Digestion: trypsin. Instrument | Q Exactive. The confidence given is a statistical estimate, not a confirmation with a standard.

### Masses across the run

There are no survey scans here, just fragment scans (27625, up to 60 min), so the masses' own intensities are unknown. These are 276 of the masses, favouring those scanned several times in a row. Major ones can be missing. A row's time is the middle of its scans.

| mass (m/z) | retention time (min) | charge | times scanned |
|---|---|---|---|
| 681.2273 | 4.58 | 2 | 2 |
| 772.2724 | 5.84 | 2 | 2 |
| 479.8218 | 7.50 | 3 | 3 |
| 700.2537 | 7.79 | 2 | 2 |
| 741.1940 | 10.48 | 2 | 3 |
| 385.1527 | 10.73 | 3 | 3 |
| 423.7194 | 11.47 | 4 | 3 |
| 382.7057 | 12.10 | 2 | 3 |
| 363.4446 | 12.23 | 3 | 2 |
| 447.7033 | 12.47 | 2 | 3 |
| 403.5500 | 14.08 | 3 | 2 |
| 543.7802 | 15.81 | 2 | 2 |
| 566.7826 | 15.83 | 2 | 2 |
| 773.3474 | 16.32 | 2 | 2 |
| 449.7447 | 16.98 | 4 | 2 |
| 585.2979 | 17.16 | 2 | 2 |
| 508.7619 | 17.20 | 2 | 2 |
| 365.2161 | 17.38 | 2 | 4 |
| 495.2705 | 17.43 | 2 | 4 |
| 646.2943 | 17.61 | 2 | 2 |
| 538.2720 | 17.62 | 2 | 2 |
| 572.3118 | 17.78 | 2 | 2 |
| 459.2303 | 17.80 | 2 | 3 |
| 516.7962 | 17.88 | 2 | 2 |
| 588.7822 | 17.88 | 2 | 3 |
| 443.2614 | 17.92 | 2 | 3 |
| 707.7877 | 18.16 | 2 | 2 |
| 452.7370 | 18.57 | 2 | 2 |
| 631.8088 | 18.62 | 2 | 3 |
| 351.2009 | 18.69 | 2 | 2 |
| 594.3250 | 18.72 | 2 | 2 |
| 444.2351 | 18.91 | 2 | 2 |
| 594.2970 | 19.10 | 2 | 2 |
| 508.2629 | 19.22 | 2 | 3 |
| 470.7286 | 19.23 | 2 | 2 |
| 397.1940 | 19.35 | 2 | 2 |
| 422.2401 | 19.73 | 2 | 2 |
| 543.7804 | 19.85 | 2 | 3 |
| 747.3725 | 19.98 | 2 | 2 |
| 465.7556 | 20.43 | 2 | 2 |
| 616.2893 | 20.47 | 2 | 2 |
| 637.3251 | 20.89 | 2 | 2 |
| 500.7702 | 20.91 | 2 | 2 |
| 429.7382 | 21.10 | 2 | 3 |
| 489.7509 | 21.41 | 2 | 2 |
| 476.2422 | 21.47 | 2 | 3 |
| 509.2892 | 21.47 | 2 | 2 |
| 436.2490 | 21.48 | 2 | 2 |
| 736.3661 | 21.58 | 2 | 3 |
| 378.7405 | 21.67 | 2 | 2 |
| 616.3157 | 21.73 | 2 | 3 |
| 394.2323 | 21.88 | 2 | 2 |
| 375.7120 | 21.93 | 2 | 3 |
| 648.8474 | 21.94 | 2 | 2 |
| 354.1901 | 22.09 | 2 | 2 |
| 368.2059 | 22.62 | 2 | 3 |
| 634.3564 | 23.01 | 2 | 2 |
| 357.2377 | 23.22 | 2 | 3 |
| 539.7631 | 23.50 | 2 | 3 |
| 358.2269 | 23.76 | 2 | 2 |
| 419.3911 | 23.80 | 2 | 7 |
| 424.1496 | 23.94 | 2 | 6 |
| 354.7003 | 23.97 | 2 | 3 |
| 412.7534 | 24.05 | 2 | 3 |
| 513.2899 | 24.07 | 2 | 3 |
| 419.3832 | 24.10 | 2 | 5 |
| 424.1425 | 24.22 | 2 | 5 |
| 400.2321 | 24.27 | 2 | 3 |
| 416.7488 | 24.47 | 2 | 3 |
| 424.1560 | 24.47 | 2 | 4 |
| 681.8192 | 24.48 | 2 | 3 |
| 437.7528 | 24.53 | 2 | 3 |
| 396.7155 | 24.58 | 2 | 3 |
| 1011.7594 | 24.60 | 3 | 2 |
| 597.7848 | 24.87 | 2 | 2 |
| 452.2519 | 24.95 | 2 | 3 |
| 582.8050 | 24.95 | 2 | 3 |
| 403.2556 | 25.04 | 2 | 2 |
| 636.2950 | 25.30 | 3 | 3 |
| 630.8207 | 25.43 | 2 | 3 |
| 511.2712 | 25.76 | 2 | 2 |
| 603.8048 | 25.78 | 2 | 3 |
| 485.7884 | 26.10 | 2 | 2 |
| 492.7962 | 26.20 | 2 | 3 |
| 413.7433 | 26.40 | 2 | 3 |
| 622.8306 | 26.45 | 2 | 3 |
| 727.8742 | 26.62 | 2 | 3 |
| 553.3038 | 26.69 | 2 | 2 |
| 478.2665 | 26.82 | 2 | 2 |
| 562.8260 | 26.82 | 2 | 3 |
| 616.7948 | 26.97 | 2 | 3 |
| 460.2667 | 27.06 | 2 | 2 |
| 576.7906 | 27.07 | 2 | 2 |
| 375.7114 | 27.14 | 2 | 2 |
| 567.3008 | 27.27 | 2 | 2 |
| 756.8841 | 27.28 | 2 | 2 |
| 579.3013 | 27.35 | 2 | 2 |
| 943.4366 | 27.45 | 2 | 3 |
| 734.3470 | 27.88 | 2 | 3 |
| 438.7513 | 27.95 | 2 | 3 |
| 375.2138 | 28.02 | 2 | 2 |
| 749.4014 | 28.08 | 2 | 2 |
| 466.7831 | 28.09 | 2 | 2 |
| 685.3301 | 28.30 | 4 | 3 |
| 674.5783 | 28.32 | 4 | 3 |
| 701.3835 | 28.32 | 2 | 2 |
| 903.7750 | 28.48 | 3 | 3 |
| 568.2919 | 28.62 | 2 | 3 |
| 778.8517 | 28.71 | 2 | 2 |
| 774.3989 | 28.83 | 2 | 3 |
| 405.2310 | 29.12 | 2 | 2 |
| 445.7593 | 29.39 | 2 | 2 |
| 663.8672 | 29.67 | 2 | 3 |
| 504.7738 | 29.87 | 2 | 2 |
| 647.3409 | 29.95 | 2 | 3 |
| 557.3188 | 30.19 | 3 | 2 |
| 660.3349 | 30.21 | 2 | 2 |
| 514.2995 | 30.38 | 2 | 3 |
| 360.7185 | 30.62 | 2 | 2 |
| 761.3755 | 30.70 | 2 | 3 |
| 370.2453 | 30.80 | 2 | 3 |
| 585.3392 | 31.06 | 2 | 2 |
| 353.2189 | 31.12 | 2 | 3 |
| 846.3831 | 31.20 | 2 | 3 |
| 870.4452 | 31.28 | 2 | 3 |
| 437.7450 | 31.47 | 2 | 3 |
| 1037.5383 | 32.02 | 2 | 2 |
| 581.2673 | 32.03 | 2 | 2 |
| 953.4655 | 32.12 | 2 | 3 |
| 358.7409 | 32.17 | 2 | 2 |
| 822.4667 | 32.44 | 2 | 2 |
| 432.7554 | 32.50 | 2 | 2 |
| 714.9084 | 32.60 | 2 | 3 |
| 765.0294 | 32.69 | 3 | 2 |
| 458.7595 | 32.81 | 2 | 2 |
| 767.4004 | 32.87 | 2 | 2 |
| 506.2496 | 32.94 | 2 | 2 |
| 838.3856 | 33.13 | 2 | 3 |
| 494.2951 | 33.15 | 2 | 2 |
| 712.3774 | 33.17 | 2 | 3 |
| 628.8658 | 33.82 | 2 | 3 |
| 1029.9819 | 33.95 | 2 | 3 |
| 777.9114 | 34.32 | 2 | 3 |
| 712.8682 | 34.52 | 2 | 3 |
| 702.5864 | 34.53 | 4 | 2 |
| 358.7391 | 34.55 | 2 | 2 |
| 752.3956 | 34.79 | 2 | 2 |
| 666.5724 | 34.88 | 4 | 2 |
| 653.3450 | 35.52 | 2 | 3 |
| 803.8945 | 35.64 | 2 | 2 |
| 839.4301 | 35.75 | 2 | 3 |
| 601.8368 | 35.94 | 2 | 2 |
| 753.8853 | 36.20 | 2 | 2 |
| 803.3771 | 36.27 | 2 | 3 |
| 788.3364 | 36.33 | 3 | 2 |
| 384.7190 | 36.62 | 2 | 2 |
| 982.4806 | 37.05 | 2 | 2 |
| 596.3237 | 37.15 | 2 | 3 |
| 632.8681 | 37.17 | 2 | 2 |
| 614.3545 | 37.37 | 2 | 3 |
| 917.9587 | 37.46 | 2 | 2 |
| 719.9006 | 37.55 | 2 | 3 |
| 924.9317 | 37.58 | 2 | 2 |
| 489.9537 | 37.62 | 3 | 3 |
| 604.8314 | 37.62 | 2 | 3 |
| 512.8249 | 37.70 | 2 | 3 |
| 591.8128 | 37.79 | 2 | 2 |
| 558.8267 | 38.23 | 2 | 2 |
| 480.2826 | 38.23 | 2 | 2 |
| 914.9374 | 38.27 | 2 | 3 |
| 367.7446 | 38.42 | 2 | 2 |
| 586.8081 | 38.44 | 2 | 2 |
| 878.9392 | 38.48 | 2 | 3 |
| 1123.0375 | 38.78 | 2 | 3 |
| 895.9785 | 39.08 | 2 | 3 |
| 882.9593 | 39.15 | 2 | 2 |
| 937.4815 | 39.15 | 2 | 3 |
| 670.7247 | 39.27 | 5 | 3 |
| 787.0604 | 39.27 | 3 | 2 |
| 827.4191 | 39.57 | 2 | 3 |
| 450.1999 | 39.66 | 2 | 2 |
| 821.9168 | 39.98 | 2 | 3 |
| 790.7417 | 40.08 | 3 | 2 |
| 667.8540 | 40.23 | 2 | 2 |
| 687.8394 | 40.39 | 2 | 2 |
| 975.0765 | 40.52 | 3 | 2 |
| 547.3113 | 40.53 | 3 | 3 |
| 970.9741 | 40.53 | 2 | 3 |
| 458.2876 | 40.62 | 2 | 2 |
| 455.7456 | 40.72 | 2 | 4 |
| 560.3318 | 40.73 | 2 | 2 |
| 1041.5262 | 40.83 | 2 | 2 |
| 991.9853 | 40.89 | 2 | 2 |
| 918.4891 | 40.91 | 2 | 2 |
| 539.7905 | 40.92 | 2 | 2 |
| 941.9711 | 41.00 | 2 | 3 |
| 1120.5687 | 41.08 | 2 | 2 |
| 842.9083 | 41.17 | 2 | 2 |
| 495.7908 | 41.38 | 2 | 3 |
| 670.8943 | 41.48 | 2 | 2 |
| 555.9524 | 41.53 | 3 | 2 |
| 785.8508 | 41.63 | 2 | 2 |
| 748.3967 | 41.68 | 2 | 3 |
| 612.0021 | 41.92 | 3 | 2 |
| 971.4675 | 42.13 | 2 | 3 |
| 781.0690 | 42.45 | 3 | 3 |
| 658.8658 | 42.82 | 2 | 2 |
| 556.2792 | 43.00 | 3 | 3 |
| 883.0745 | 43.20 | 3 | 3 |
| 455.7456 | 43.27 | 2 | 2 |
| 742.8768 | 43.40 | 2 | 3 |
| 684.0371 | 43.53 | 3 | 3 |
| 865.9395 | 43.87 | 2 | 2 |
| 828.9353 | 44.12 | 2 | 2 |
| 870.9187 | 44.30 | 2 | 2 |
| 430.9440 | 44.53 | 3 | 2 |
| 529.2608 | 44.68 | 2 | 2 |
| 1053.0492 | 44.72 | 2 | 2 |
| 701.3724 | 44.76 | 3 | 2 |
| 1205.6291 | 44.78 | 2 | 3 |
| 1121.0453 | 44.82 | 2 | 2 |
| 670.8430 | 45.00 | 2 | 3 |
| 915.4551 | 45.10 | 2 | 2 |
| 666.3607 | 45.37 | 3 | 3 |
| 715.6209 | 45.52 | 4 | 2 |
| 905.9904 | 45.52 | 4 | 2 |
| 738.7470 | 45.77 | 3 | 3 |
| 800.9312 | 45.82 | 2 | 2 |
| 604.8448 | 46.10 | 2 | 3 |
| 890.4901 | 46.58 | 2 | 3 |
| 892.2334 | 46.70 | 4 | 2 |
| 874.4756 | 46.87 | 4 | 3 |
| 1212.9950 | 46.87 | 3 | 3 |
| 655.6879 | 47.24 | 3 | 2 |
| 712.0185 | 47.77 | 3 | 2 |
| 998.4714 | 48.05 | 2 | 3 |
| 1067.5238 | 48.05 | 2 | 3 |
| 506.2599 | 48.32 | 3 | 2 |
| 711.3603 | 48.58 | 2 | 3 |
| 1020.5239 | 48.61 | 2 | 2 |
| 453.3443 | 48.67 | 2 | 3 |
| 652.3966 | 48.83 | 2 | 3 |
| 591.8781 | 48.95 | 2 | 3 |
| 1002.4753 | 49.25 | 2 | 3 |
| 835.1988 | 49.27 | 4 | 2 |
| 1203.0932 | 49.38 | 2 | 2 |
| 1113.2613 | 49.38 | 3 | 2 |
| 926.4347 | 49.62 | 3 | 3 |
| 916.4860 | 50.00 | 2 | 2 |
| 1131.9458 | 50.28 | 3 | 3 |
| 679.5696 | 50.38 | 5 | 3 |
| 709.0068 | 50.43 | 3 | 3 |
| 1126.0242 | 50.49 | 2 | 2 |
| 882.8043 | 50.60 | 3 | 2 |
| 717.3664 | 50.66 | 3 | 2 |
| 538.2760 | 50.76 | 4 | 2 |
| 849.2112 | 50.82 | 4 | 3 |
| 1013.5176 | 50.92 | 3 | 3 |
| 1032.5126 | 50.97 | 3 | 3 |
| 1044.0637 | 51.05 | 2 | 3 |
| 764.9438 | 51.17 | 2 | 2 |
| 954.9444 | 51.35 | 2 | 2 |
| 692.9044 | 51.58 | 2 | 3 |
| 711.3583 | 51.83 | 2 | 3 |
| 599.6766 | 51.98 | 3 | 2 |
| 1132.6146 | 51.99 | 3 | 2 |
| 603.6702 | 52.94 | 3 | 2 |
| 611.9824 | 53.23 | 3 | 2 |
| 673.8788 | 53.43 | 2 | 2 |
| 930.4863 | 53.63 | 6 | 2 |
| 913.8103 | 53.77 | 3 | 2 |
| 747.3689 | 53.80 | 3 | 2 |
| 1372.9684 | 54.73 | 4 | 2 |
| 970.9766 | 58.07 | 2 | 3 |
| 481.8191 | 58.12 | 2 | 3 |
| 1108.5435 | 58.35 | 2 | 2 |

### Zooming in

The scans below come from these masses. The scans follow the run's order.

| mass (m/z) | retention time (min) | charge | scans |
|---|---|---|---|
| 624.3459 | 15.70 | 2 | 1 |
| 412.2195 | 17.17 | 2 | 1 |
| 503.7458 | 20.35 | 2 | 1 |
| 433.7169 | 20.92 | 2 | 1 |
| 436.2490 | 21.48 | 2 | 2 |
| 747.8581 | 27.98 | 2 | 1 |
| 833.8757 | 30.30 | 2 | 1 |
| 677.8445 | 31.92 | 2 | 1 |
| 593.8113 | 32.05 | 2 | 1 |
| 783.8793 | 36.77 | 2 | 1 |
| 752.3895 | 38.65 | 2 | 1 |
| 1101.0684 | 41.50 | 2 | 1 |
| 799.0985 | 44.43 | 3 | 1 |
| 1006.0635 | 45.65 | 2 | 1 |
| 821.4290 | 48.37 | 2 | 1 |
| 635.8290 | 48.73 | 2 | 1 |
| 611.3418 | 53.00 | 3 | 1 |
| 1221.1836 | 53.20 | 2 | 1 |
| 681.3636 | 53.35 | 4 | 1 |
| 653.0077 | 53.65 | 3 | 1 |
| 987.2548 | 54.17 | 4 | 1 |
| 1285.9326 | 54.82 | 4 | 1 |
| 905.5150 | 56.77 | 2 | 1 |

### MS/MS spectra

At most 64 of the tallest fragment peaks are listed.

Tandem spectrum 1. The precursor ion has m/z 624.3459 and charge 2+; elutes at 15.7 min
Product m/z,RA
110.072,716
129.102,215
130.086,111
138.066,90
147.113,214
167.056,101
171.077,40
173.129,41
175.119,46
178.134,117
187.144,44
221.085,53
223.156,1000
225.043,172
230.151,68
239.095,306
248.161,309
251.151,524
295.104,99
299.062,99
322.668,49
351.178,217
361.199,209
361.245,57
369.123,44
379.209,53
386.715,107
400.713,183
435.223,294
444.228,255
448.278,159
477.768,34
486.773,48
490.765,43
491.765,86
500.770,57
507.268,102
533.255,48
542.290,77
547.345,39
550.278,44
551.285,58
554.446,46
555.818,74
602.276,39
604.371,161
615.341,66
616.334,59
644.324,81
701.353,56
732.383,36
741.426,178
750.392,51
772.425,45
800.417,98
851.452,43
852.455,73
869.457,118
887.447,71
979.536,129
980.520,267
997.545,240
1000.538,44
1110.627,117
Candidates:
1) HIQQHGVSLTK - 99%
Peak identities: {"y(1)": 147.113, "y(2)": 248.161, "y(3)": 361.245, "y(4)": 448.278, "y(5)": 547.345, "y(6)": 604.371, "y(7)": 741.426, "y(9)": 997.545, "y(10)": 1110.627, "y(10)++": 555.818, "b(2)": 251.151, "b(3)": 379.209, "b(4)": 507.268, "b(5)": 644.324, "b(5)++": 322.668, "b(6)": 701.353, "b(6)++": 351.178, "b(7)": 800.417, "b(7)++": 400.713, "b(8)": 887.447, "b(8)++": 444.228, "b(9)": 1000.538, "b(9)++": 500.770, "y(1)-H2O": 129.102, "y(1)-NH3": 130.086, "y(2)-H2O": 230.151, "y(8)-NH3": 852.455, "y(9)-H2O": 979.536, "y(9)-NH3": 980.520, "y(9)-NH3++": 490.765, "b(3)-H2O": 361.199, "b(8)-H2O++": 435.223, "b(9)-H2O++": 491.765, "b(10)-H2O++": 542.290, "a(2)": 223.156, "a(5)": 616.334, "a(7)": 772.425, "precursor-H2O++": 615.341, "imm. H": 110.072}

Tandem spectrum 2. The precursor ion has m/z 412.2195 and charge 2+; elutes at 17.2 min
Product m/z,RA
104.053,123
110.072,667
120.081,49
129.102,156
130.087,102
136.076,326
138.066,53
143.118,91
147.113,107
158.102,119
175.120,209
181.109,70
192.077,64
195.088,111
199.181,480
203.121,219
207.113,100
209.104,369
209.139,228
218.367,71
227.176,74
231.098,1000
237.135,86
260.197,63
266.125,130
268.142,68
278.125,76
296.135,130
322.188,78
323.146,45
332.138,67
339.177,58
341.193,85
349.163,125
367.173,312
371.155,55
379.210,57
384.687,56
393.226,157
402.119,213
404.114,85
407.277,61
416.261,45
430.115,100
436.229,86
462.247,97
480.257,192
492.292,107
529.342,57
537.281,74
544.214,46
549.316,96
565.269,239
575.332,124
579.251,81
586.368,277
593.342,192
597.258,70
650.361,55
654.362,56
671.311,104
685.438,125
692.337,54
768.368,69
Candidates:
1) TELSFAR - 45%
2) TEISFAR - 45%
Leucine and isoleucine cannot be told apart here.
Peak identities for the first candidate: {"y(1)": 175.120, "y(3)": 393.226, "y(4)": 480.257, "y(5)": 593.342, "b(2)": 231.098, "y(4)-H2O": 462.247, "y(5)-H2O": 575.332, "imm. F": 120.081}

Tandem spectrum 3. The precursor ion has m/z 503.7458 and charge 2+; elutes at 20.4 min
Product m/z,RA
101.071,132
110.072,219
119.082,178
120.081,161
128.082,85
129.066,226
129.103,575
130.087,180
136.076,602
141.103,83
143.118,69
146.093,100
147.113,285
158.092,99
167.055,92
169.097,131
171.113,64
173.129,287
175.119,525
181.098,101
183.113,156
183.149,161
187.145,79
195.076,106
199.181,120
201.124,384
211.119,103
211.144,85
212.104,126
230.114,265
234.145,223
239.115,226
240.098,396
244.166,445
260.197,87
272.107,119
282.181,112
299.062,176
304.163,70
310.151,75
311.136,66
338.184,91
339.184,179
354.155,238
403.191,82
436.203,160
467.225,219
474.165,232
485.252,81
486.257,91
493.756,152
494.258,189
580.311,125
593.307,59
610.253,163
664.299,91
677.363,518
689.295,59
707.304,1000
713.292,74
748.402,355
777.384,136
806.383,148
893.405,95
Candidates:
1) LSVPC[Propionamide]SDSK - 90%
Peak identities: {"y(1)": 147.113, "y(2)": 234.145, "y(4)": 436.203, "y(5)": 610.253, "y(6)": 707.304, "y(6)++": 354.155, "y(8)": 893.405, "b(2)": 201.124, "y(1)-H2O": 129.103, "y(1)-NH3": 130.087, "y(6)-H2O": 689.295, "b(2)-H2O": 183.113, "b(3)-H2O": 282.181, "a(2)": 173.129, "int PC[Propionamide]SD": 474.165}

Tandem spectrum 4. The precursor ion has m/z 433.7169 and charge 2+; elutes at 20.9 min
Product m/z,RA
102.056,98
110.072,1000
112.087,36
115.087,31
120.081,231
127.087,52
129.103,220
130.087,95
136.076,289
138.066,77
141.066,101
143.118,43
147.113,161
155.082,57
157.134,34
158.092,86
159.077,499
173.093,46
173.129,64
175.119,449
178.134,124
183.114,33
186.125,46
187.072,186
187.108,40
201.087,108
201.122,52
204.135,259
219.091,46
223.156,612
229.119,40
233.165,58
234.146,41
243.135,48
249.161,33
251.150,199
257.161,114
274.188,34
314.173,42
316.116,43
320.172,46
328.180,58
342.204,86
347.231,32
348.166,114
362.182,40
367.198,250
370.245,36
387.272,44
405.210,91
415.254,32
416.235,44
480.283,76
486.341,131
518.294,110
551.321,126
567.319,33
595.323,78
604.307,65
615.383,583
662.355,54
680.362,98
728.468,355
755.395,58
Candidates:
1) DAEALYGK - 99%
Peak identities: {"y(1)": 147.113, "y(2)": 204.135, "y(3)": 367.198, "y(4)": 480.283, "y(5)": 551.321, "y(6)": 680.362, "b(2)": 187.072, "b(3)": 316.116, "y(1)-H2O": 129.103, "y(1)-NH3": 130.087, "y(2)-H2O": 186.125, "y(2)-NH3": 187.108, "y(6)-H2O": 662.355, "a(2)": 159.077, "int EAL": 314.173, "imm. E": 102.056, "imm. Y": 136.076}
Further peaks fit a co-eluting peptide: HIEVIVR (2+), giving y(1) 175.119, b(2) 251.150, y(2) 274.188, y(3) 387.272, y(4) 486.341, y(5) 615.383, y(6) 728.468

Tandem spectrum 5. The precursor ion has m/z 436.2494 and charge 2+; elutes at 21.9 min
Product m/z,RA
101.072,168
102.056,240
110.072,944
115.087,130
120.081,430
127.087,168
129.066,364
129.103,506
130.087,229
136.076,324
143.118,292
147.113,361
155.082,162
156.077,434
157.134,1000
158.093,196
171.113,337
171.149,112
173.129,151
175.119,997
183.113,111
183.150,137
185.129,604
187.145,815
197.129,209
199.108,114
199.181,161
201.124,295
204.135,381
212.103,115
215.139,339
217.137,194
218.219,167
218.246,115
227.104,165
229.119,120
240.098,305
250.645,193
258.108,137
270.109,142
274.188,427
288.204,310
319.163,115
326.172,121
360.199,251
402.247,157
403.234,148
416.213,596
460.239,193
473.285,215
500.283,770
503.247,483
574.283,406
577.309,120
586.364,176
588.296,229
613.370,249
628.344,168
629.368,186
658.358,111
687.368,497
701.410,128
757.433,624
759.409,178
Candidates:
1) ALLASPDGK - 99%
Peak identities: {"y(1)": 147.113, "y(2)": 204.135, "y(3)": 319.163, "y(4)": 416.213, "y(5)": 503.247, "y(6)": 574.283, "y(7)": 687.368, "b(2)": 185.129, "y(1)-H2O": 129.103, "y(1)-NH3": 130.087, "a(2)": 157.134, "int PDG": 270.109}

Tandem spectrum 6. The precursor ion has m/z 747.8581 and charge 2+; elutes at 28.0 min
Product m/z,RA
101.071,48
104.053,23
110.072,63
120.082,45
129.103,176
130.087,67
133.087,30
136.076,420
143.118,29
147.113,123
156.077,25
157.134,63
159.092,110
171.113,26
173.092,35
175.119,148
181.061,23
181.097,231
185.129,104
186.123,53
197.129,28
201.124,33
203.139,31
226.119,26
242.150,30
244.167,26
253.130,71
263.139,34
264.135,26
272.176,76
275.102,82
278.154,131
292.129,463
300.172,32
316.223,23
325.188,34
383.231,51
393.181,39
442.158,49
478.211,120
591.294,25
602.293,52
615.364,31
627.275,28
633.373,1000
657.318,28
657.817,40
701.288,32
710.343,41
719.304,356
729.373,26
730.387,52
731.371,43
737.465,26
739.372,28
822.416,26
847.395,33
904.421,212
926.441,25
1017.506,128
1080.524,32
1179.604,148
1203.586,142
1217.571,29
Candidates:
1) YQWLGKPNDDMK - 99%
Peak identities: {"y(1)": 147.113, "y(2)": 278.154, "y(3)": 393.181, "y(6)": 719.304, "y(7)": 847.395, "y(8)": 904.421, "y(9)": 1017.506, "y(10)": 1203.586, "y(10)++": 602.293, "b(2)": 292.129, "b(3)": 478.211, "b(4)": 591.294, "b(10)": 1217.571, "y(1)-H2O": 129.103, "y(1)-NH3": 130.087, "y(6)-H2O": 701.288, "y(11)-H2O++": 657.318, "y(11)-NH3++": 657.817, "b(2)-NH3": 275.102, "a(2)": 264.135, "int LG-CO": 143.118, "int LG": 171.113, "int GK": 186.123, "int WL-CO": 272.176, "int WL": 300.172, "int PNDD": 442.158, "imm. Q": 101.071, "imm. M": 104.053, "imm. Y": 136.076, "imm. W": 159.092}

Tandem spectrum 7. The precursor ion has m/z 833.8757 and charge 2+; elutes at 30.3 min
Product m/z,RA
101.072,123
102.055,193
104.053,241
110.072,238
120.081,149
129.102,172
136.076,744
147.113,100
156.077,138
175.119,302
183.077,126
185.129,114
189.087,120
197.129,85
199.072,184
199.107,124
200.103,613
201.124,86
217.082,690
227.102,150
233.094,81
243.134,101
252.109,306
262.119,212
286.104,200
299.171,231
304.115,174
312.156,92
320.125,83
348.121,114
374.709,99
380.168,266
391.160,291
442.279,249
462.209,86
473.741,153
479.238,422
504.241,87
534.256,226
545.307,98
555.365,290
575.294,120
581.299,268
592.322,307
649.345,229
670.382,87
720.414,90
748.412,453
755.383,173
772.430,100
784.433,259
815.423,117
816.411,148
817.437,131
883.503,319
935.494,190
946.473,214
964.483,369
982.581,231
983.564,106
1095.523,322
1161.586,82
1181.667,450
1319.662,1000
Candidates:
1) NHQVIGVSEMYSSES - 99%
Peak identities: {"b(2)": 252.109, "b(3)": 380.168, "b(4)": 479.238, "b(5)": 592.322, "b(6)": 649.345, "b(7)": 748.412, "b(7)++": 374.709, "b(9)": 964.483, "b(10)": 1095.523, "y(2)-H2O": 217.082, "y(3)-H2O": 304.115, "b(4)-NH3": 462.209, "b(5)-NH3": 575.294, "b(8)-H2O": 817.437, "b(9)-H2O": 946.473, "b(9)-H2O++": 473.741, "a(7)": 720.414, "int SEM": 348.121, "imm. Q": 101.072, "imm. E": 102.055, "imm. M": 104.053, "imm. H": 110.072, "imm. Y": 136.076}

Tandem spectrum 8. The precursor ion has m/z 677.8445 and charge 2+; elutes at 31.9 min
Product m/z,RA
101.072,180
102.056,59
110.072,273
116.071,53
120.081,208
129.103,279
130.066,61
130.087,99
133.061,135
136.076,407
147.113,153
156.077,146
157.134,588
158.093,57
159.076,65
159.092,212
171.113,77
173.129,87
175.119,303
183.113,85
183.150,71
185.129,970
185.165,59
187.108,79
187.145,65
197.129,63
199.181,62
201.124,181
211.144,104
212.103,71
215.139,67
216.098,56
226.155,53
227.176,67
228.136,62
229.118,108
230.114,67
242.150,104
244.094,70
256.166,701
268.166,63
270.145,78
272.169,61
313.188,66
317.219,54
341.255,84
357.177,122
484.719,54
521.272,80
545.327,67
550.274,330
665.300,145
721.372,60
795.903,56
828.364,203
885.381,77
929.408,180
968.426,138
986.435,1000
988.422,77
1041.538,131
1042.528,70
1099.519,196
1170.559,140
Candidates:
1) LAAIGTYDNFNR - 99%
Peak identities: {"y(1)": 175.119, "y(4)": 550.274, "y(5)": 665.300, "y(6)": 828.364, "y(7)": 929.408, "y(8)": 986.435, "y(9)": 1099.519, "y(10)": 1170.559, "b(2)": 185.129, "b(3)": 256.166, "y(1)-NH3": 158.093, "y(8)-H2O": 968.426, "y(8)-H2O++": 484.719, "a(2)": 157.134, "int GT": 159.076, "int IG": 171.113, "int AIG": 242.150, "int AAIG": 313.188, "imm. F": 120.081, "imm. Y": 136.076}

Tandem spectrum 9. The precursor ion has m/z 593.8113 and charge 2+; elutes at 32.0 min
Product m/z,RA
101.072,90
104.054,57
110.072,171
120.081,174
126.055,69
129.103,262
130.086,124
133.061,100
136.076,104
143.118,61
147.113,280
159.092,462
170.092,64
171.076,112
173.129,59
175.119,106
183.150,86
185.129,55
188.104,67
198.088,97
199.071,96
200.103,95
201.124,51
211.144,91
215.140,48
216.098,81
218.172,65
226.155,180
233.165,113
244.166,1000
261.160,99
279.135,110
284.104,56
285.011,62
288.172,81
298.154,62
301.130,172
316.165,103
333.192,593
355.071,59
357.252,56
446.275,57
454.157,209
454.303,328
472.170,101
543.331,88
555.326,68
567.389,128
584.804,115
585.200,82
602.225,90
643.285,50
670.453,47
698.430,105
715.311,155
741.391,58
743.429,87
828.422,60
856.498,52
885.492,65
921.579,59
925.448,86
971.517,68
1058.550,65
Candidates:
1) QSDGTMLPLPK - 99%
Peak identities: {"y(1)": 147.113, "y(2)": 244.166, "y(3)": 357.252, "y(4)": 454.303, "y(5)": 567.389, "y(6)": 698.430, "y(8)": 856.498, "y(9)": 971.517, "y(10)": 1058.550, "b(2)": 216.098, "y(1)-H2O": 129.103, "y(1)-NH3": 130.086, "y(2)-H2O": 226.155, "b(2)-H2O": 198.088, "b(2)-NH3": 199.071, "b(5)-NH3": 472.170, "b(6)-H2O": 602.225, "b(7)-H2O": 715.311, "b(9)-H2O": 925.448, "a(1)": 101.072, "a(2)": 188.104, "precursor-H2O++": 584.804, "imm. M": 104.054}

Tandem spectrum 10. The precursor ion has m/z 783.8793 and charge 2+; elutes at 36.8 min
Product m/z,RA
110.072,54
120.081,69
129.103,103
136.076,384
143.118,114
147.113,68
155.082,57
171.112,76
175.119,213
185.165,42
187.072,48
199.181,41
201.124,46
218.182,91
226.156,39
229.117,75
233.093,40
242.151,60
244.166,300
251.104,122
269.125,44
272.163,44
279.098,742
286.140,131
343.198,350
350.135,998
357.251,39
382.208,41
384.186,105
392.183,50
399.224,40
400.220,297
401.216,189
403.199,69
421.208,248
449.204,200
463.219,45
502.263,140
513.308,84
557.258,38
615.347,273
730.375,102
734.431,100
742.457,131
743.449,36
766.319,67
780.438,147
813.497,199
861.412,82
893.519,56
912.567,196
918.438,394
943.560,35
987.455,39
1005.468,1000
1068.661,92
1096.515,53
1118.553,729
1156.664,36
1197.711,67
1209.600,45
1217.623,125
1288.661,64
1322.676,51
Candidates:
1) YDAVISGMDITPER - 99%
Peak identities: {"y(1)": 175.119, "y(3)": 401.216, "y(4)": 502.263, "y(5)": 615.347, "y(6)": 730.375, "y(7)": 861.412, "y(8)": 918.438, "y(9)": 1005.468, "y(10)": 1118.553, "y(11)": 1217.623, "y(12)": 1288.661, "b(2)": 279.098, "b(3)": 350.135, "b(4)": 449.204, "y(3)-NH3": 384.186, "y(9)-H2O": 987.455, "a(2)": 251.104, "a(4)": 421.208, "int AV-CO": 143.118, "int AV": 171.112, "int DA": 187.072, "int IS": 201.124, "int DI": 229.117, "int DAV": 286.140, "int DAVI": 399.224, "imm. Y": 136.076}

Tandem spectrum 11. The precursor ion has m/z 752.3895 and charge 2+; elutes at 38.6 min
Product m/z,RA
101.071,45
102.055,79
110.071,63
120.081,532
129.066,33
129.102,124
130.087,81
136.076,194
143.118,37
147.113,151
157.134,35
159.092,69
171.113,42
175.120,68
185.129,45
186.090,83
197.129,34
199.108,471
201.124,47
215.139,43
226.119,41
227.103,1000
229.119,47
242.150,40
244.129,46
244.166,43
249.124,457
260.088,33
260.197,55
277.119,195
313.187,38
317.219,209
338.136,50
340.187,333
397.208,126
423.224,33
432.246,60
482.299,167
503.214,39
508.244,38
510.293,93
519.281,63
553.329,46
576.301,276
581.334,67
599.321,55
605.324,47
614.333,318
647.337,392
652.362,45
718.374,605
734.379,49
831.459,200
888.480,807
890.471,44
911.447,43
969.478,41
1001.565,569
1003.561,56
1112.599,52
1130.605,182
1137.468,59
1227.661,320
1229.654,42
Candidates:
1) FEPELGLAAGSDGLK - 99%
Peak identities: {"y(1)": 147.113, "y(2)": 260.197, "y(3)": 317.219, "y(4)": 432.246, "y(5)": 519.281, "y(6)": 576.301, "y(7)": 647.337, "y(8)": 718.374, "y(9)": 831.459, "y(10)": 888.480, "y(11)": 1001.565, "y(12)": 1130.605, "y(13)": 1227.661, "y(13)++": 614.333, "b(2)": 277.119, "b(4)": 503.214, "y(1)-H2O": 129.102, "y(1)-NH3": 130.087, "y(12)-H2O": 1112.599, "y(13)-H2O++": 605.324, "a(2)": 249.124, "int AG-CO": 101.071, "int AG": 129.066, "int LG-CO": 143.118, "int LA-CO": 157.134, "int LG": 171.113, "int LA": 185.129, "int EP-CO": 199.108, "int EP": 227.103, "int GLA": 242.150, "int GSD": 260.088, "int GLAA": 313.187, "int PEL": 340.187, "int PELG": 397.208, "int PELGL": 510.293, "int PELGLA": 581.334, "imm. E": 102.055, "imm. F": 120.081}

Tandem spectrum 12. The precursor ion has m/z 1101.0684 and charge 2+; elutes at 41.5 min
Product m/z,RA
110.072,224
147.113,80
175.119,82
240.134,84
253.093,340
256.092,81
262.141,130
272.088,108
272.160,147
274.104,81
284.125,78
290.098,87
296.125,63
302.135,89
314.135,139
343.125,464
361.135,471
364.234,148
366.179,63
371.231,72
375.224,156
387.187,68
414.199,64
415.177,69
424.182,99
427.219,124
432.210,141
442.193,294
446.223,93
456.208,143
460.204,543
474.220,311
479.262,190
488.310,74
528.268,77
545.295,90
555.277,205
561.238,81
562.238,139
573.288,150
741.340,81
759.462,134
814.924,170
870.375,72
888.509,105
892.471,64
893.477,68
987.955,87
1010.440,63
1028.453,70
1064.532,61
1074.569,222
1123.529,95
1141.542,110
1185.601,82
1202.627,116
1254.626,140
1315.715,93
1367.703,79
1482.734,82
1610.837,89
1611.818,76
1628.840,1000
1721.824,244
Candidates:
1) VSDSAIPSEIQGEEGTLIIDK - 99%
Peak identities: {"y(1)": 147.113, "y(2)": 262.141, "y(3)": 375.224, "y(4)": 488.310, "y(7)": 759.462, "y(8)": 888.509, "y(10)": 1074.569, "y(11)": 1202.627, "y(12)": 1315.715, "y(15)": 1628.840, "y(15)++": 814.924, "b(3)": 302.135, "b(5)": 460.204, "b(6)": 573.288, "y(11)-NH3": 1185.601, "y(15)-H2O": 1610.837, "y(15)-NH3": 1611.818, "b(3)-H2O": 284.125, "b(5)-H2O": 442.193, "b(6)-H2O": 555.277, "a(5)": 432.210, "a(6)": 545.295, "int DSA-H2O": 256.092, "int SDS-H2O": 272.088, "int SAI": 272.160, "int DSA": 274.104, "int SDS": 290.098, "int PSE-H2O": 296.125, "int PSE": 314.135, "int SDSA": 361.135, "int DSAI": 387.187, "int IPSE": 427.219}

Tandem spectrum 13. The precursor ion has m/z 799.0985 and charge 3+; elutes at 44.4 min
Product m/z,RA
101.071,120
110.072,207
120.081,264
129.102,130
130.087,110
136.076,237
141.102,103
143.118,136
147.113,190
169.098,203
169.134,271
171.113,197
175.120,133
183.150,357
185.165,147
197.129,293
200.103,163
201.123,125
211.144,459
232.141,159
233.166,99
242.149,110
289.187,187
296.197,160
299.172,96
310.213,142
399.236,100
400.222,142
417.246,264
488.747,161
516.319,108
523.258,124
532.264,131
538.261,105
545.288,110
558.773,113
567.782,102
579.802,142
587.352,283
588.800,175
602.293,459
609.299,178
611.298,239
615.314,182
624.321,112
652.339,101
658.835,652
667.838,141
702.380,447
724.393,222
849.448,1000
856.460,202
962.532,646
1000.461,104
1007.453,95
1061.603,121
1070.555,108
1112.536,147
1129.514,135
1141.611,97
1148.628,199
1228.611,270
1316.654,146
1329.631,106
Candidates:
1) IPVVAQHTGADSASVIFDAVQAAK - 90%
Peak identities: {"y(1)": 147.113, "y(3)": 289.187, "y(4)": 417.246, "y(5)": 516.319, "y(6)": 587.352, "y(7)": 702.380, "y(8)": 849.448, "y(9)": 962.532, "y(10)": 1061.603, "y(11)": 1148.628, "b(2)": 211.144, "b(3)": 310.213, "b(11)++": 545.288, "b(12)++": 588.800, "b(13)++": 624.321, "b(14)++": 667.838, "y(1)-H2O": 129.102, "y(1)-NH3": 130.087, "y(2)-NH3": 201.123, "y(4)-H2O": 399.236, "y(4)-NH3": 400.222, "b(12)-H2O++": 579.802, "b(13)-H2O++": 615.314, "b(14)-H2O": 1316.654, "b(14)-H2O++": 658.835, "a(2)": 183.150, "int VA-CO": 143.118, "int PV-CO": 169.134, "int VA": 171.113, "int PV": 197.129, "int AQ": 200.103, "int PVV": 296.197, "int VAQ": 299.172, "imm. Q": 101.071, "imm. H": 110.072, "imm. F": 120.081}

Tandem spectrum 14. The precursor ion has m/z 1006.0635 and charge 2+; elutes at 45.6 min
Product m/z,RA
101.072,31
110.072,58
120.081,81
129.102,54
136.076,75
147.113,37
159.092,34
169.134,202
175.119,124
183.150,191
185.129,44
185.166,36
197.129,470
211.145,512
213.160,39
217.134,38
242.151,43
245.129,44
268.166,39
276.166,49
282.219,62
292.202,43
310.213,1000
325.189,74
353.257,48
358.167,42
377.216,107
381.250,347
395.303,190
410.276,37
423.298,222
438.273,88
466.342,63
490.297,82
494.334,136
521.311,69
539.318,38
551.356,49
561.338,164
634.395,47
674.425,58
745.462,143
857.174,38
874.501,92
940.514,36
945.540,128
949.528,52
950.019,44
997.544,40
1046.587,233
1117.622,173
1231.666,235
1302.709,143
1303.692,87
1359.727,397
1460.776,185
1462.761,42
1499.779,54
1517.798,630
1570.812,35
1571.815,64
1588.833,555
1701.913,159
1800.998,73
Candidates:
1) IPVIAGTGANATAEAIALTTR - 99%
Peak identities: {"y(1)": 175.119, "y(2)": 276.166, "y(3)": 377.216, "y(4)": 490.297, "y(5)": 561.338, "y(6)": 674.425, "y(7)": 745.462, "y(8)": 874.501, "y(9)": 945.540, "y(10)": 1046.587, "y(11)": 1117.622, "y(12)": 1231.666, "y(13)": 1302.709, "y(14)": 1359.727, "y(15)": 1460.776, "y(16)": 1517.798, "y(17)": 1588.833, "y(18)": 1701.913, "y(19)": 1800.998, "y(20)++": 949.528, "b(2)": 211.145, "b(3)": 310.213, "b(4)": 423.298, "b(5)": 494.334, "b(6)": 551.356, "y(16)-H2O": 1499.779, "y(17)-H2O": 1570.812, "y(17)-NH3": 1571.815, "y(20)-H2O++": 940.514, "b(3)-H2O": 292.202, "b(7)-H2O": 634.395, "a(2)": 183.150, "a(3)": 282.219, "a(4)": 395.303, "a(5)": 466.342, "precursor-NH3++": 997.544, "int PV-CO": 169.134, "int IA": 185.129, "int VI-CO": 185.166, "int PV": 197.129, "int VI": 213.160, "int IAG": 242.151, "int PVIA": 381.250, "int PVIAG": 438.273, "int PVIAGT": 539.318}

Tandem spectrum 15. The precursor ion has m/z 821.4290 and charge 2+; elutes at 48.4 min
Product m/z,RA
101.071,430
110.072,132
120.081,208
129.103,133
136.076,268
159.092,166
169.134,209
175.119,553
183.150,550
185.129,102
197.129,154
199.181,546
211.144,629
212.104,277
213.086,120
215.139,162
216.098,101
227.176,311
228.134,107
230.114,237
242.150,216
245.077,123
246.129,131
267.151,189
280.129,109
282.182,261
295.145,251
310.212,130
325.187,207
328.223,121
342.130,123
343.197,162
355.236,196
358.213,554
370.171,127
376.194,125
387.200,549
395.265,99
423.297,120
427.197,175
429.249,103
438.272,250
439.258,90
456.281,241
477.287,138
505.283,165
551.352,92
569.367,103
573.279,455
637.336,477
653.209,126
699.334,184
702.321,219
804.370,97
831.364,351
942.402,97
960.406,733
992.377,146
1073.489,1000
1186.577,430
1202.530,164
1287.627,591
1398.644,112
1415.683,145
Candidates:
1) LLQTLIEEEWPDR - 99%
Peak identities: {"y(1)": 175.119, "y(3)": 387.200, "y(4)": 573.279, "y(5)": 702.321, "y(6)": 831.364, "y(7)": 960.406, "y(8)": 1073.489, "y(9)": 1186.577, "y(10)": 1287.627, "y(11)": 1415.683, "b(2)": 227.176, "b(3)": 355.236, "b(4)": 456.281, "b(5)": 569.367, "y(3)-NH3": 370.171, "y(7)-H2O": 942.402, "y(11)-NH3": 1398.644, "y(11)-H2O++": 699.334, "b(4)-H2O": 438.272, "b(4)-NH3": 439.258, "b(5)-H2O": 551.352, "a(2)": 199.181, "int TL-H2O": 197.129, "int QT-H2O": 212.104, "int PD": 213.086, "int TL": 215.139, "int QT": 230.114, "int LQ": 242.150, "int TLI-H2O": 310.212, "int LQT-H2O": 325.187, "int TLI": 328.223, "int LQT": 343.197, "imm. Q": 101.071, "imm. W": 159.092}

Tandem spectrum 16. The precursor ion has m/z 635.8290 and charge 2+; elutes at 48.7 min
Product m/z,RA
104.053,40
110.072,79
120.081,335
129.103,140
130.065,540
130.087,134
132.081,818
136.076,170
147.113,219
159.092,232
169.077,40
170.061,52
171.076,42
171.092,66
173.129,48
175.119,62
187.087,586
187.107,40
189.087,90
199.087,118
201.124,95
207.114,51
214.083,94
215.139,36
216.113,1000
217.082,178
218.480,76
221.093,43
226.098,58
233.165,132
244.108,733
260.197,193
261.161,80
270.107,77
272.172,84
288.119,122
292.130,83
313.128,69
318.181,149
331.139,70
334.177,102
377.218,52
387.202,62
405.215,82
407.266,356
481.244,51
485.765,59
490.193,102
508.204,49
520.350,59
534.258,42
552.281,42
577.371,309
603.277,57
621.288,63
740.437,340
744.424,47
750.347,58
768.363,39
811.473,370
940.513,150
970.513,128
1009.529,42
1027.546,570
Candidates:
1) GWSEAYGLFLK - 99%
Peak identities: {"y(1)": 147.113, "y(2)": 260.197, "y(3)": 407.266, "y(4)": 520.350, "y(5)": 577.371, "y(6)": 740.437, "y(7)": 811.473, "y(8)": 940.513, "y(9)": 1027.546, "b(2)": 244.108, "b(3)": 331.139, "y(1)-H2O": 129.103, "y(1)-NH3": 130.087, "y(9)-H2O": 1009.529, "b(2)-H2O": 226.098, "b(3)-H2O": 313.128, "a(2)": 216.113, "int SE-CO": 189.087, "int SE": 217.082, "int YG": 221.093, "int LF-CO": 233.165, "int LF": 261.161, "int SEA-H2O": 270.107, "int SEA": 288.119, "int AYG": 292.130, "int GLF": 318.181, "int YGL": 334.177, "int AYGL": 405.215, "int YGLF": 481.244, "imm. F": 120.081, "imm. Y": 136.076, "imm. W": 159.092}

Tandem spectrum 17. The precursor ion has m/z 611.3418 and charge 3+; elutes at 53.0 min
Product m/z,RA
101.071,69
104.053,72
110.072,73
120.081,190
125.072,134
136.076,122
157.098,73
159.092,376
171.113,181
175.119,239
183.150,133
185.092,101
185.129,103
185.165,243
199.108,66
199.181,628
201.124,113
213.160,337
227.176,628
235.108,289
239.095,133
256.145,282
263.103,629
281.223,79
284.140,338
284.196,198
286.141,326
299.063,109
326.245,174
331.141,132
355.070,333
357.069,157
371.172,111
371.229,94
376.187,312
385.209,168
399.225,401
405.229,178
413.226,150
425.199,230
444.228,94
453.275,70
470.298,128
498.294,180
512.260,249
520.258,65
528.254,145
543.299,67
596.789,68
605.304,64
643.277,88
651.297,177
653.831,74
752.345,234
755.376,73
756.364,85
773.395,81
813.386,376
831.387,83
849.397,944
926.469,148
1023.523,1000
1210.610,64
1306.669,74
Candidates:
1) LLVLSPWPLGLDDTHR - 99%
Peak identities: {"y(1)": 175.119, "y(3)": 413.226, "y(4)": 528.254, "y(5)": 643.277, "y(6)": 756.364, "y(7)": 813.386, "y(8)": 926.469, "y(9)": 1023.523, "y(9)++": 512.260, "y(10)++": 605.304, "y(11)++": 653.831, "b(2)": 227.176, "b(3)": 326.245, "y(10)-NH3++": 596.789, "a(2)": 199.181, "int LGL": 284.196, "int GLD": 286.141, "int SPW": 371.172, "int LGLD": 399.225, "imm. H": 110.072, "imm. W": 159.092}
Further peaks fit a co-eluting peptide: MAQLVTELVPTMDMVR (3+), giving b(3) 331.141, y(3) 405.229, b(4) 444.228, y(4) 520.258, b(5) 543.299, y(5) 651.297, y(6) 752.345, y(7) 849.397

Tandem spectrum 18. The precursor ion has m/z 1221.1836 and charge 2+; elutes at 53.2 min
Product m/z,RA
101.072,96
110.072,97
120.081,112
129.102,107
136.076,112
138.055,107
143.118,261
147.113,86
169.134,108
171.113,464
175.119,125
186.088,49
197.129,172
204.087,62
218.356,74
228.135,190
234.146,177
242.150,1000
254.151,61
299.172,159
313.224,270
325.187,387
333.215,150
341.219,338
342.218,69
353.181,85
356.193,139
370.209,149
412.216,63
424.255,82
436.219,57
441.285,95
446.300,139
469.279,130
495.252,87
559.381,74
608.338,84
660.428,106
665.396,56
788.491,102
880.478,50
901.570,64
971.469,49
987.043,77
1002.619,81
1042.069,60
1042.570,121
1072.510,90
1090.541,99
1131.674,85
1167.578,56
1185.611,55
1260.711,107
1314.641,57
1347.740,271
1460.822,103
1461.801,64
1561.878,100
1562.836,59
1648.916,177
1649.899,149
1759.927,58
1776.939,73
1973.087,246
Candidates:
1) GIAVQPVQSTISEETLQTLLVSK - 75%
Peak identities: {"y(1)": 147.113, "y(2)": 234.146, "y(3)": 333.215, "y(4)": 446.300, "y(5)": 559.381, "y(6)": 660.428, "y(7)": 788.491, "y(8)": 901.570, "y(9)": 1002.619, "y(10)": 1131.674, "y(11)": 1260.711, "y(12)": 1347.740, "y(13)": 1460.822, "y(14)": 1561.878, "y(15)": 1648.916, "y(16)": 1776.939, "y(18)": 1973.087, "y(18)++": 987.043, "b(2)": 171.113, "b(3)": 242.150, "b(4)": 341.219, "b(5)": 469.279, "b(7)": 665.396, "b(9)": 880.478, "y(1)-H2O": 129.102, "y(16)-NH3": 1759.927, "y(19)-H2O++": 1042.069, "y(19)-NH3++": 1042.570, "a(2)": 143.118, "a(4)": 313.224, "a(5)": 441.285, "int PV-CO": 169.134, "int PV": 197.129, "int VQ": 228.135, "int AVQ": 299.172, "int VQP": 325.187, "int PVQS": 412.216, "int VQPV": 424.255, "imm. Q": 101.072}

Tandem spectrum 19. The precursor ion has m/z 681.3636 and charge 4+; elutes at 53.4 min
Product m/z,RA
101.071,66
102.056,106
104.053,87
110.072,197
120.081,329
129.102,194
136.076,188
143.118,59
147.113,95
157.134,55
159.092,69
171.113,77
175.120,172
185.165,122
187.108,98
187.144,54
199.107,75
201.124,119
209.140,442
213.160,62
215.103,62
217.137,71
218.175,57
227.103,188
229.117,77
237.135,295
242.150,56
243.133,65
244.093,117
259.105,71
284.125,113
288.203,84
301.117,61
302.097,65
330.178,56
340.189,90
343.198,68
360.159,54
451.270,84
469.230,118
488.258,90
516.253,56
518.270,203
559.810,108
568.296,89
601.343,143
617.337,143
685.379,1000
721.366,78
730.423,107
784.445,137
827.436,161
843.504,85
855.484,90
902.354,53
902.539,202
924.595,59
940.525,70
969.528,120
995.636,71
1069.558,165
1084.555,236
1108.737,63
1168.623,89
Candidates:
1) LKDMLPELEVIGSNVDNAVPHYLR - 99%
Peak identities: {"y(1)": 175.120, "y(2)": 288.203, "y(3)": 451.270, "y(5)": 685.379, "y(5)++": 343.198, "y(6)": 784.445, "y(7)": 855.484, "y(8)": 969.528, "y(9)": 1084.555, "y(13)++": 721.366, "b(4)": 488.258, "b(5)": 601.343, "b(7)": 827.436, "b(8)": 940.525, "b(9)": 1069.558, "b(10)": 1168.623, "b(3)-NH3": 340.189, "int IG-CO": 143.118, "int IG": 171.113, "int VI-CO": 185.165, "int VD-CO": 187.108, "int PE-CO": 199.107, "int EV-CO": 201.124, "int VI": 213.160, "int VD": 215.103, "int PE": 227.103, "int EV": 229.117, "int EL": 243.133, "int GSN": 259.105, "int DNA": 301.117, "int DML": 360.159, "int PELE": 469.230, "int PELEV": 568.296, "imm. E": 102.056, "imm. M": 104.053, "imm. H": 110.072, "imm. Y": 136.076}
Further peaks fit a co-eluting peptide: DAGLSVSDIQDVILVGGQTR (3+), giving b(3) 244.093, y(5) 518.270, y(6) 617.337, y(7) 730.423, y(8) 843.504

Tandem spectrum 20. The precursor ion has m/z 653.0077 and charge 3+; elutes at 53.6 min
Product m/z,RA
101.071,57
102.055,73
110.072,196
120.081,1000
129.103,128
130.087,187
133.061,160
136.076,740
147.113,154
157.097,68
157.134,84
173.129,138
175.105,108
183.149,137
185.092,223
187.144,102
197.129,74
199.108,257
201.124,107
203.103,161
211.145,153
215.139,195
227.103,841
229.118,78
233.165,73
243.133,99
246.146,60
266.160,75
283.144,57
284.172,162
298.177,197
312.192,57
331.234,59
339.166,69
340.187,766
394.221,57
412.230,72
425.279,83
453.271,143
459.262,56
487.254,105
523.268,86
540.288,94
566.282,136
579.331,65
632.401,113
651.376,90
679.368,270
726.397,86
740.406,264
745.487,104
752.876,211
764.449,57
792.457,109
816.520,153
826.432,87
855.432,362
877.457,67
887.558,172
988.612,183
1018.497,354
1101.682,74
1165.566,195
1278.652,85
Candidates:
1) LPELPELFYDSLQQHK - 99%
Peak identities: {"y(1)": 147.113, "y(2)": 284.172, "y(3)": 412.230, "y(4)": 540.288, "y(6)": 740.406, "y(7)": 855.432, "y(8)": 1018.497, "y(9)": 1165.566, "y(10)": 1278.652, "y(12)++": 752.876, "b(2)": 211.145, "b(3)": 340.187, "b(4)": 453.271, "b(6)": 679.368, "b(7)": 792.457, "y(1)-H2O": 129.103, "y(1)-NH3": 130.087, "y(2)-H2O": 266.160, "y(3)-H2O": 394.221, "y(4)-NH3": 523.268, "a(2)": 183.149, "a(3)": 312.192, "a(4)": 425.279, "a(6)": 651.376, "int SL-CO": 173.129, "int PE-CO": 199.108, "int SL": 201.124, "int EL-CO": 215.139, "int PE": 227.103, "int EL": 243.133, "int PELF": 487.254, "int PELPE": 566.282, "imm. Q": 101.071, "imm. E": 102.055, "imm. H": 110.072, "imm. F": 120.081, "imm. Y": 136.076}

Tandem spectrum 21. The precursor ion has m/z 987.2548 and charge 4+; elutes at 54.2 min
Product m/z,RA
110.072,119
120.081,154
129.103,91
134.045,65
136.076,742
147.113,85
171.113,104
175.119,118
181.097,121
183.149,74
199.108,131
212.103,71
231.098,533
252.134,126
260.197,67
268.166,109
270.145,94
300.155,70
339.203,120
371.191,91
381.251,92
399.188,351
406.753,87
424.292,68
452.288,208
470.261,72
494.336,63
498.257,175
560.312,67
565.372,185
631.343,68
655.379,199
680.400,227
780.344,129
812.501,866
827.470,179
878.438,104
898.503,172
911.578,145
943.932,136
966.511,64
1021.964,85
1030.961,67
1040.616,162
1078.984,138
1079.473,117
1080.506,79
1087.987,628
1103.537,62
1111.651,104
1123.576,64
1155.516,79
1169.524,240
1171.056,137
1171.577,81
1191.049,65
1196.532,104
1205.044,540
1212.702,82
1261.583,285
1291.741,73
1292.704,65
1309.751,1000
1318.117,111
Candidates:
1) FGEDLFHTRPLEEEADSSNYALIPTAEVPLTNLVR as its M+2 isotope - 90%
Peak identities: {"y(1)": 175.119, "y(7)": 812.501, "y(7)++": 406.753, "y(8)": 911.578, "y(9)": 1040.616, "y(10)": 1111.651, "y(11)": 1212.702, "y(12)": 1309.751, "y(12)++": 655.379, "b(9)": 1103.537, "b(16)++": 943.932, "b(18)++": 1030.961, "b(19)++": 1087.987, "b(20)++": 1169.524, "b(21)++": 1205.044, "b(22)++": 1261.583, "b(23)++": 1318.117, "y(12)-H2O": 1291.741, "y(12)-NH3": 1292.704, "b(18)-H2O++": 1021.964, "b(19)-H2O++": 1078.984, "b(19)-NH3++": 1079.473, "b(21)-NH3++": 1196.532, "int PT-CO": 171.113, "int PT-H2O": 181.097, "int PT": 199.108, "int PTA-H2O": 252.134, "int PTA": 270.145, "int AEV": 300.155, "int PTAE": 399.188, "int PTAEV": 498.257, "imm. H": 110.072, "imm. F": 120.081, "imm. Y": 136.076}

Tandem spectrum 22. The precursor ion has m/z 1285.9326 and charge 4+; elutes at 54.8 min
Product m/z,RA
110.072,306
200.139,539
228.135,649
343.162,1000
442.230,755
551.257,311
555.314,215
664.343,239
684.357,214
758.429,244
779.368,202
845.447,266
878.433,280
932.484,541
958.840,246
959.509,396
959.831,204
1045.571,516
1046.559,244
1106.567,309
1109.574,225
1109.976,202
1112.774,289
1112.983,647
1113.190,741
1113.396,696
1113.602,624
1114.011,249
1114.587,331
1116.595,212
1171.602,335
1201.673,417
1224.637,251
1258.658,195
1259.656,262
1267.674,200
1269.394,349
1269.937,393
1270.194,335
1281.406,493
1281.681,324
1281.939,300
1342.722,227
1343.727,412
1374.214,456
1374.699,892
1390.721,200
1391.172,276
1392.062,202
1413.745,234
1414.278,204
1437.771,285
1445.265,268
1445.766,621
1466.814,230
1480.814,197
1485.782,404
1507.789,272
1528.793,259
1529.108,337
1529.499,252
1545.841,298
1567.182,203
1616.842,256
Candidates: unidentified

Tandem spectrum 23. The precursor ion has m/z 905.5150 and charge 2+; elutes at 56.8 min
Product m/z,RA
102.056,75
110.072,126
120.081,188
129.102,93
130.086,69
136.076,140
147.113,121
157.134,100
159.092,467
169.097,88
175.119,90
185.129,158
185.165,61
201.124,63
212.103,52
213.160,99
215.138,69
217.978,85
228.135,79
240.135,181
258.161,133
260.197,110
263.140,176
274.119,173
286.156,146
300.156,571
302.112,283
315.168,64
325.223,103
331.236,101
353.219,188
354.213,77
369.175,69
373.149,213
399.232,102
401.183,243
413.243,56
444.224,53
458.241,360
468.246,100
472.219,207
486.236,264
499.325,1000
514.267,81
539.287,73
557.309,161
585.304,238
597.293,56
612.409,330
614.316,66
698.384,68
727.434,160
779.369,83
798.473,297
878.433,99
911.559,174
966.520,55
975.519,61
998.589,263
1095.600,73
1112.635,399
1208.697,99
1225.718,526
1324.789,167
Candidates:
1) LADWVLNSLADLPAAIK - 99%
Peak identities: {"y(1)": 147.113, "y(2)": 260.197, "y(3)": 331.236, "y(5)": 499.325, "y(6)": 612.409, "y(7)": 727.434, "y(8)": 798.473, "y(9)": 911.559, "y(10)": 998.589, "y(11)": 1112.635, "y(12)": 1225.718, "y(13)": 1324.789, "b(2)": 185.129, "b(3)": 300.156, "b(4)": 486.236, "b(5)": 585.304, "b(6)": 698.384, "y(1)-H2O": 129.102, "y(1)-NH3": 130.086, "y(11)-NH3": 1095.600, "y(12)-NH3": 1208.697, "a(2)": 157.134, "a(4)": 458.241, "a(5)": 557.309, "int PA": 169.097, "int VL-CO": 185.165, "int SL": 201.124, "int VL": 213.160, "int LN": 228.135, "int PAA": 240.135, "int WV-CO": 258.161, "int DW-CO": 274.119, "int WV": 286.156, "int DW": 302.112, "int LNS": 315.168, "int LPAA": 353.219, "int ADW": 373.149, "int DWV": 401.183, "int LADL": 413.243, "int ADWV": 472.219, "int DWVL": 514.267, "imm. W": 159.092}

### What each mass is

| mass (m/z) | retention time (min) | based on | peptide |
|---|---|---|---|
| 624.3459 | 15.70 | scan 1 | HIQQHGVSLTK |
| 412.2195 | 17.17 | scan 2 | TELSFAR (I or L uncertain) |
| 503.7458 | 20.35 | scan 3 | LSVPC[Propionamide]SDSK |
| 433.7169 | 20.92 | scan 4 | DAEALYGK |
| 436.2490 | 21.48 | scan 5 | ALLASPDGK |
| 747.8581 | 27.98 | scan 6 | YQWLGKPNDDMK |
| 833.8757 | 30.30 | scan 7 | NHQVIGVSEMYSSES |
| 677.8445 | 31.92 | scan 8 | LAAIGTYDNFNR |
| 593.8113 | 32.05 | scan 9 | QSDGTMLPLPK |
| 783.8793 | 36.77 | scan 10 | YDAVISGMDITPER |
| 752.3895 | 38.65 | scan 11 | FEPELGLAAGSDGLK |
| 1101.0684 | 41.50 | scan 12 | VSDSAIPSEIQGEEGTLIIDK |
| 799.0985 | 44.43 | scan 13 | IPVVAQHTGADSASVIFDAVQAAK |
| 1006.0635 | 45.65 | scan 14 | IPVIAGTGANATAEAIALTTR |
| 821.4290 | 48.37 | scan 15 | LLQTLIEEEWPDR |
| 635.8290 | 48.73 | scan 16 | GWSEAYGLFLK |
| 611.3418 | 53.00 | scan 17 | LLVLSPWPLGLDDTHR |
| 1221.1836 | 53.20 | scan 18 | GIAVQPVQSTISEETLQTLLVSK (uncertain) |
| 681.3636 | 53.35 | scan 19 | LKDMLPELEVIGSNVDNAVPHYLR |
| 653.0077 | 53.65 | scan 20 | LPELPELFYDSLQQHK |
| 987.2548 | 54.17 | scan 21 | FGEDLFHTRPLEEEADSSNYALIPTAEVPLTNLVR as its M+2 isotope |
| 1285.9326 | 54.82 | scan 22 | not assigned |
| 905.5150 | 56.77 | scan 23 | LADWVLNSLADLPAAIK |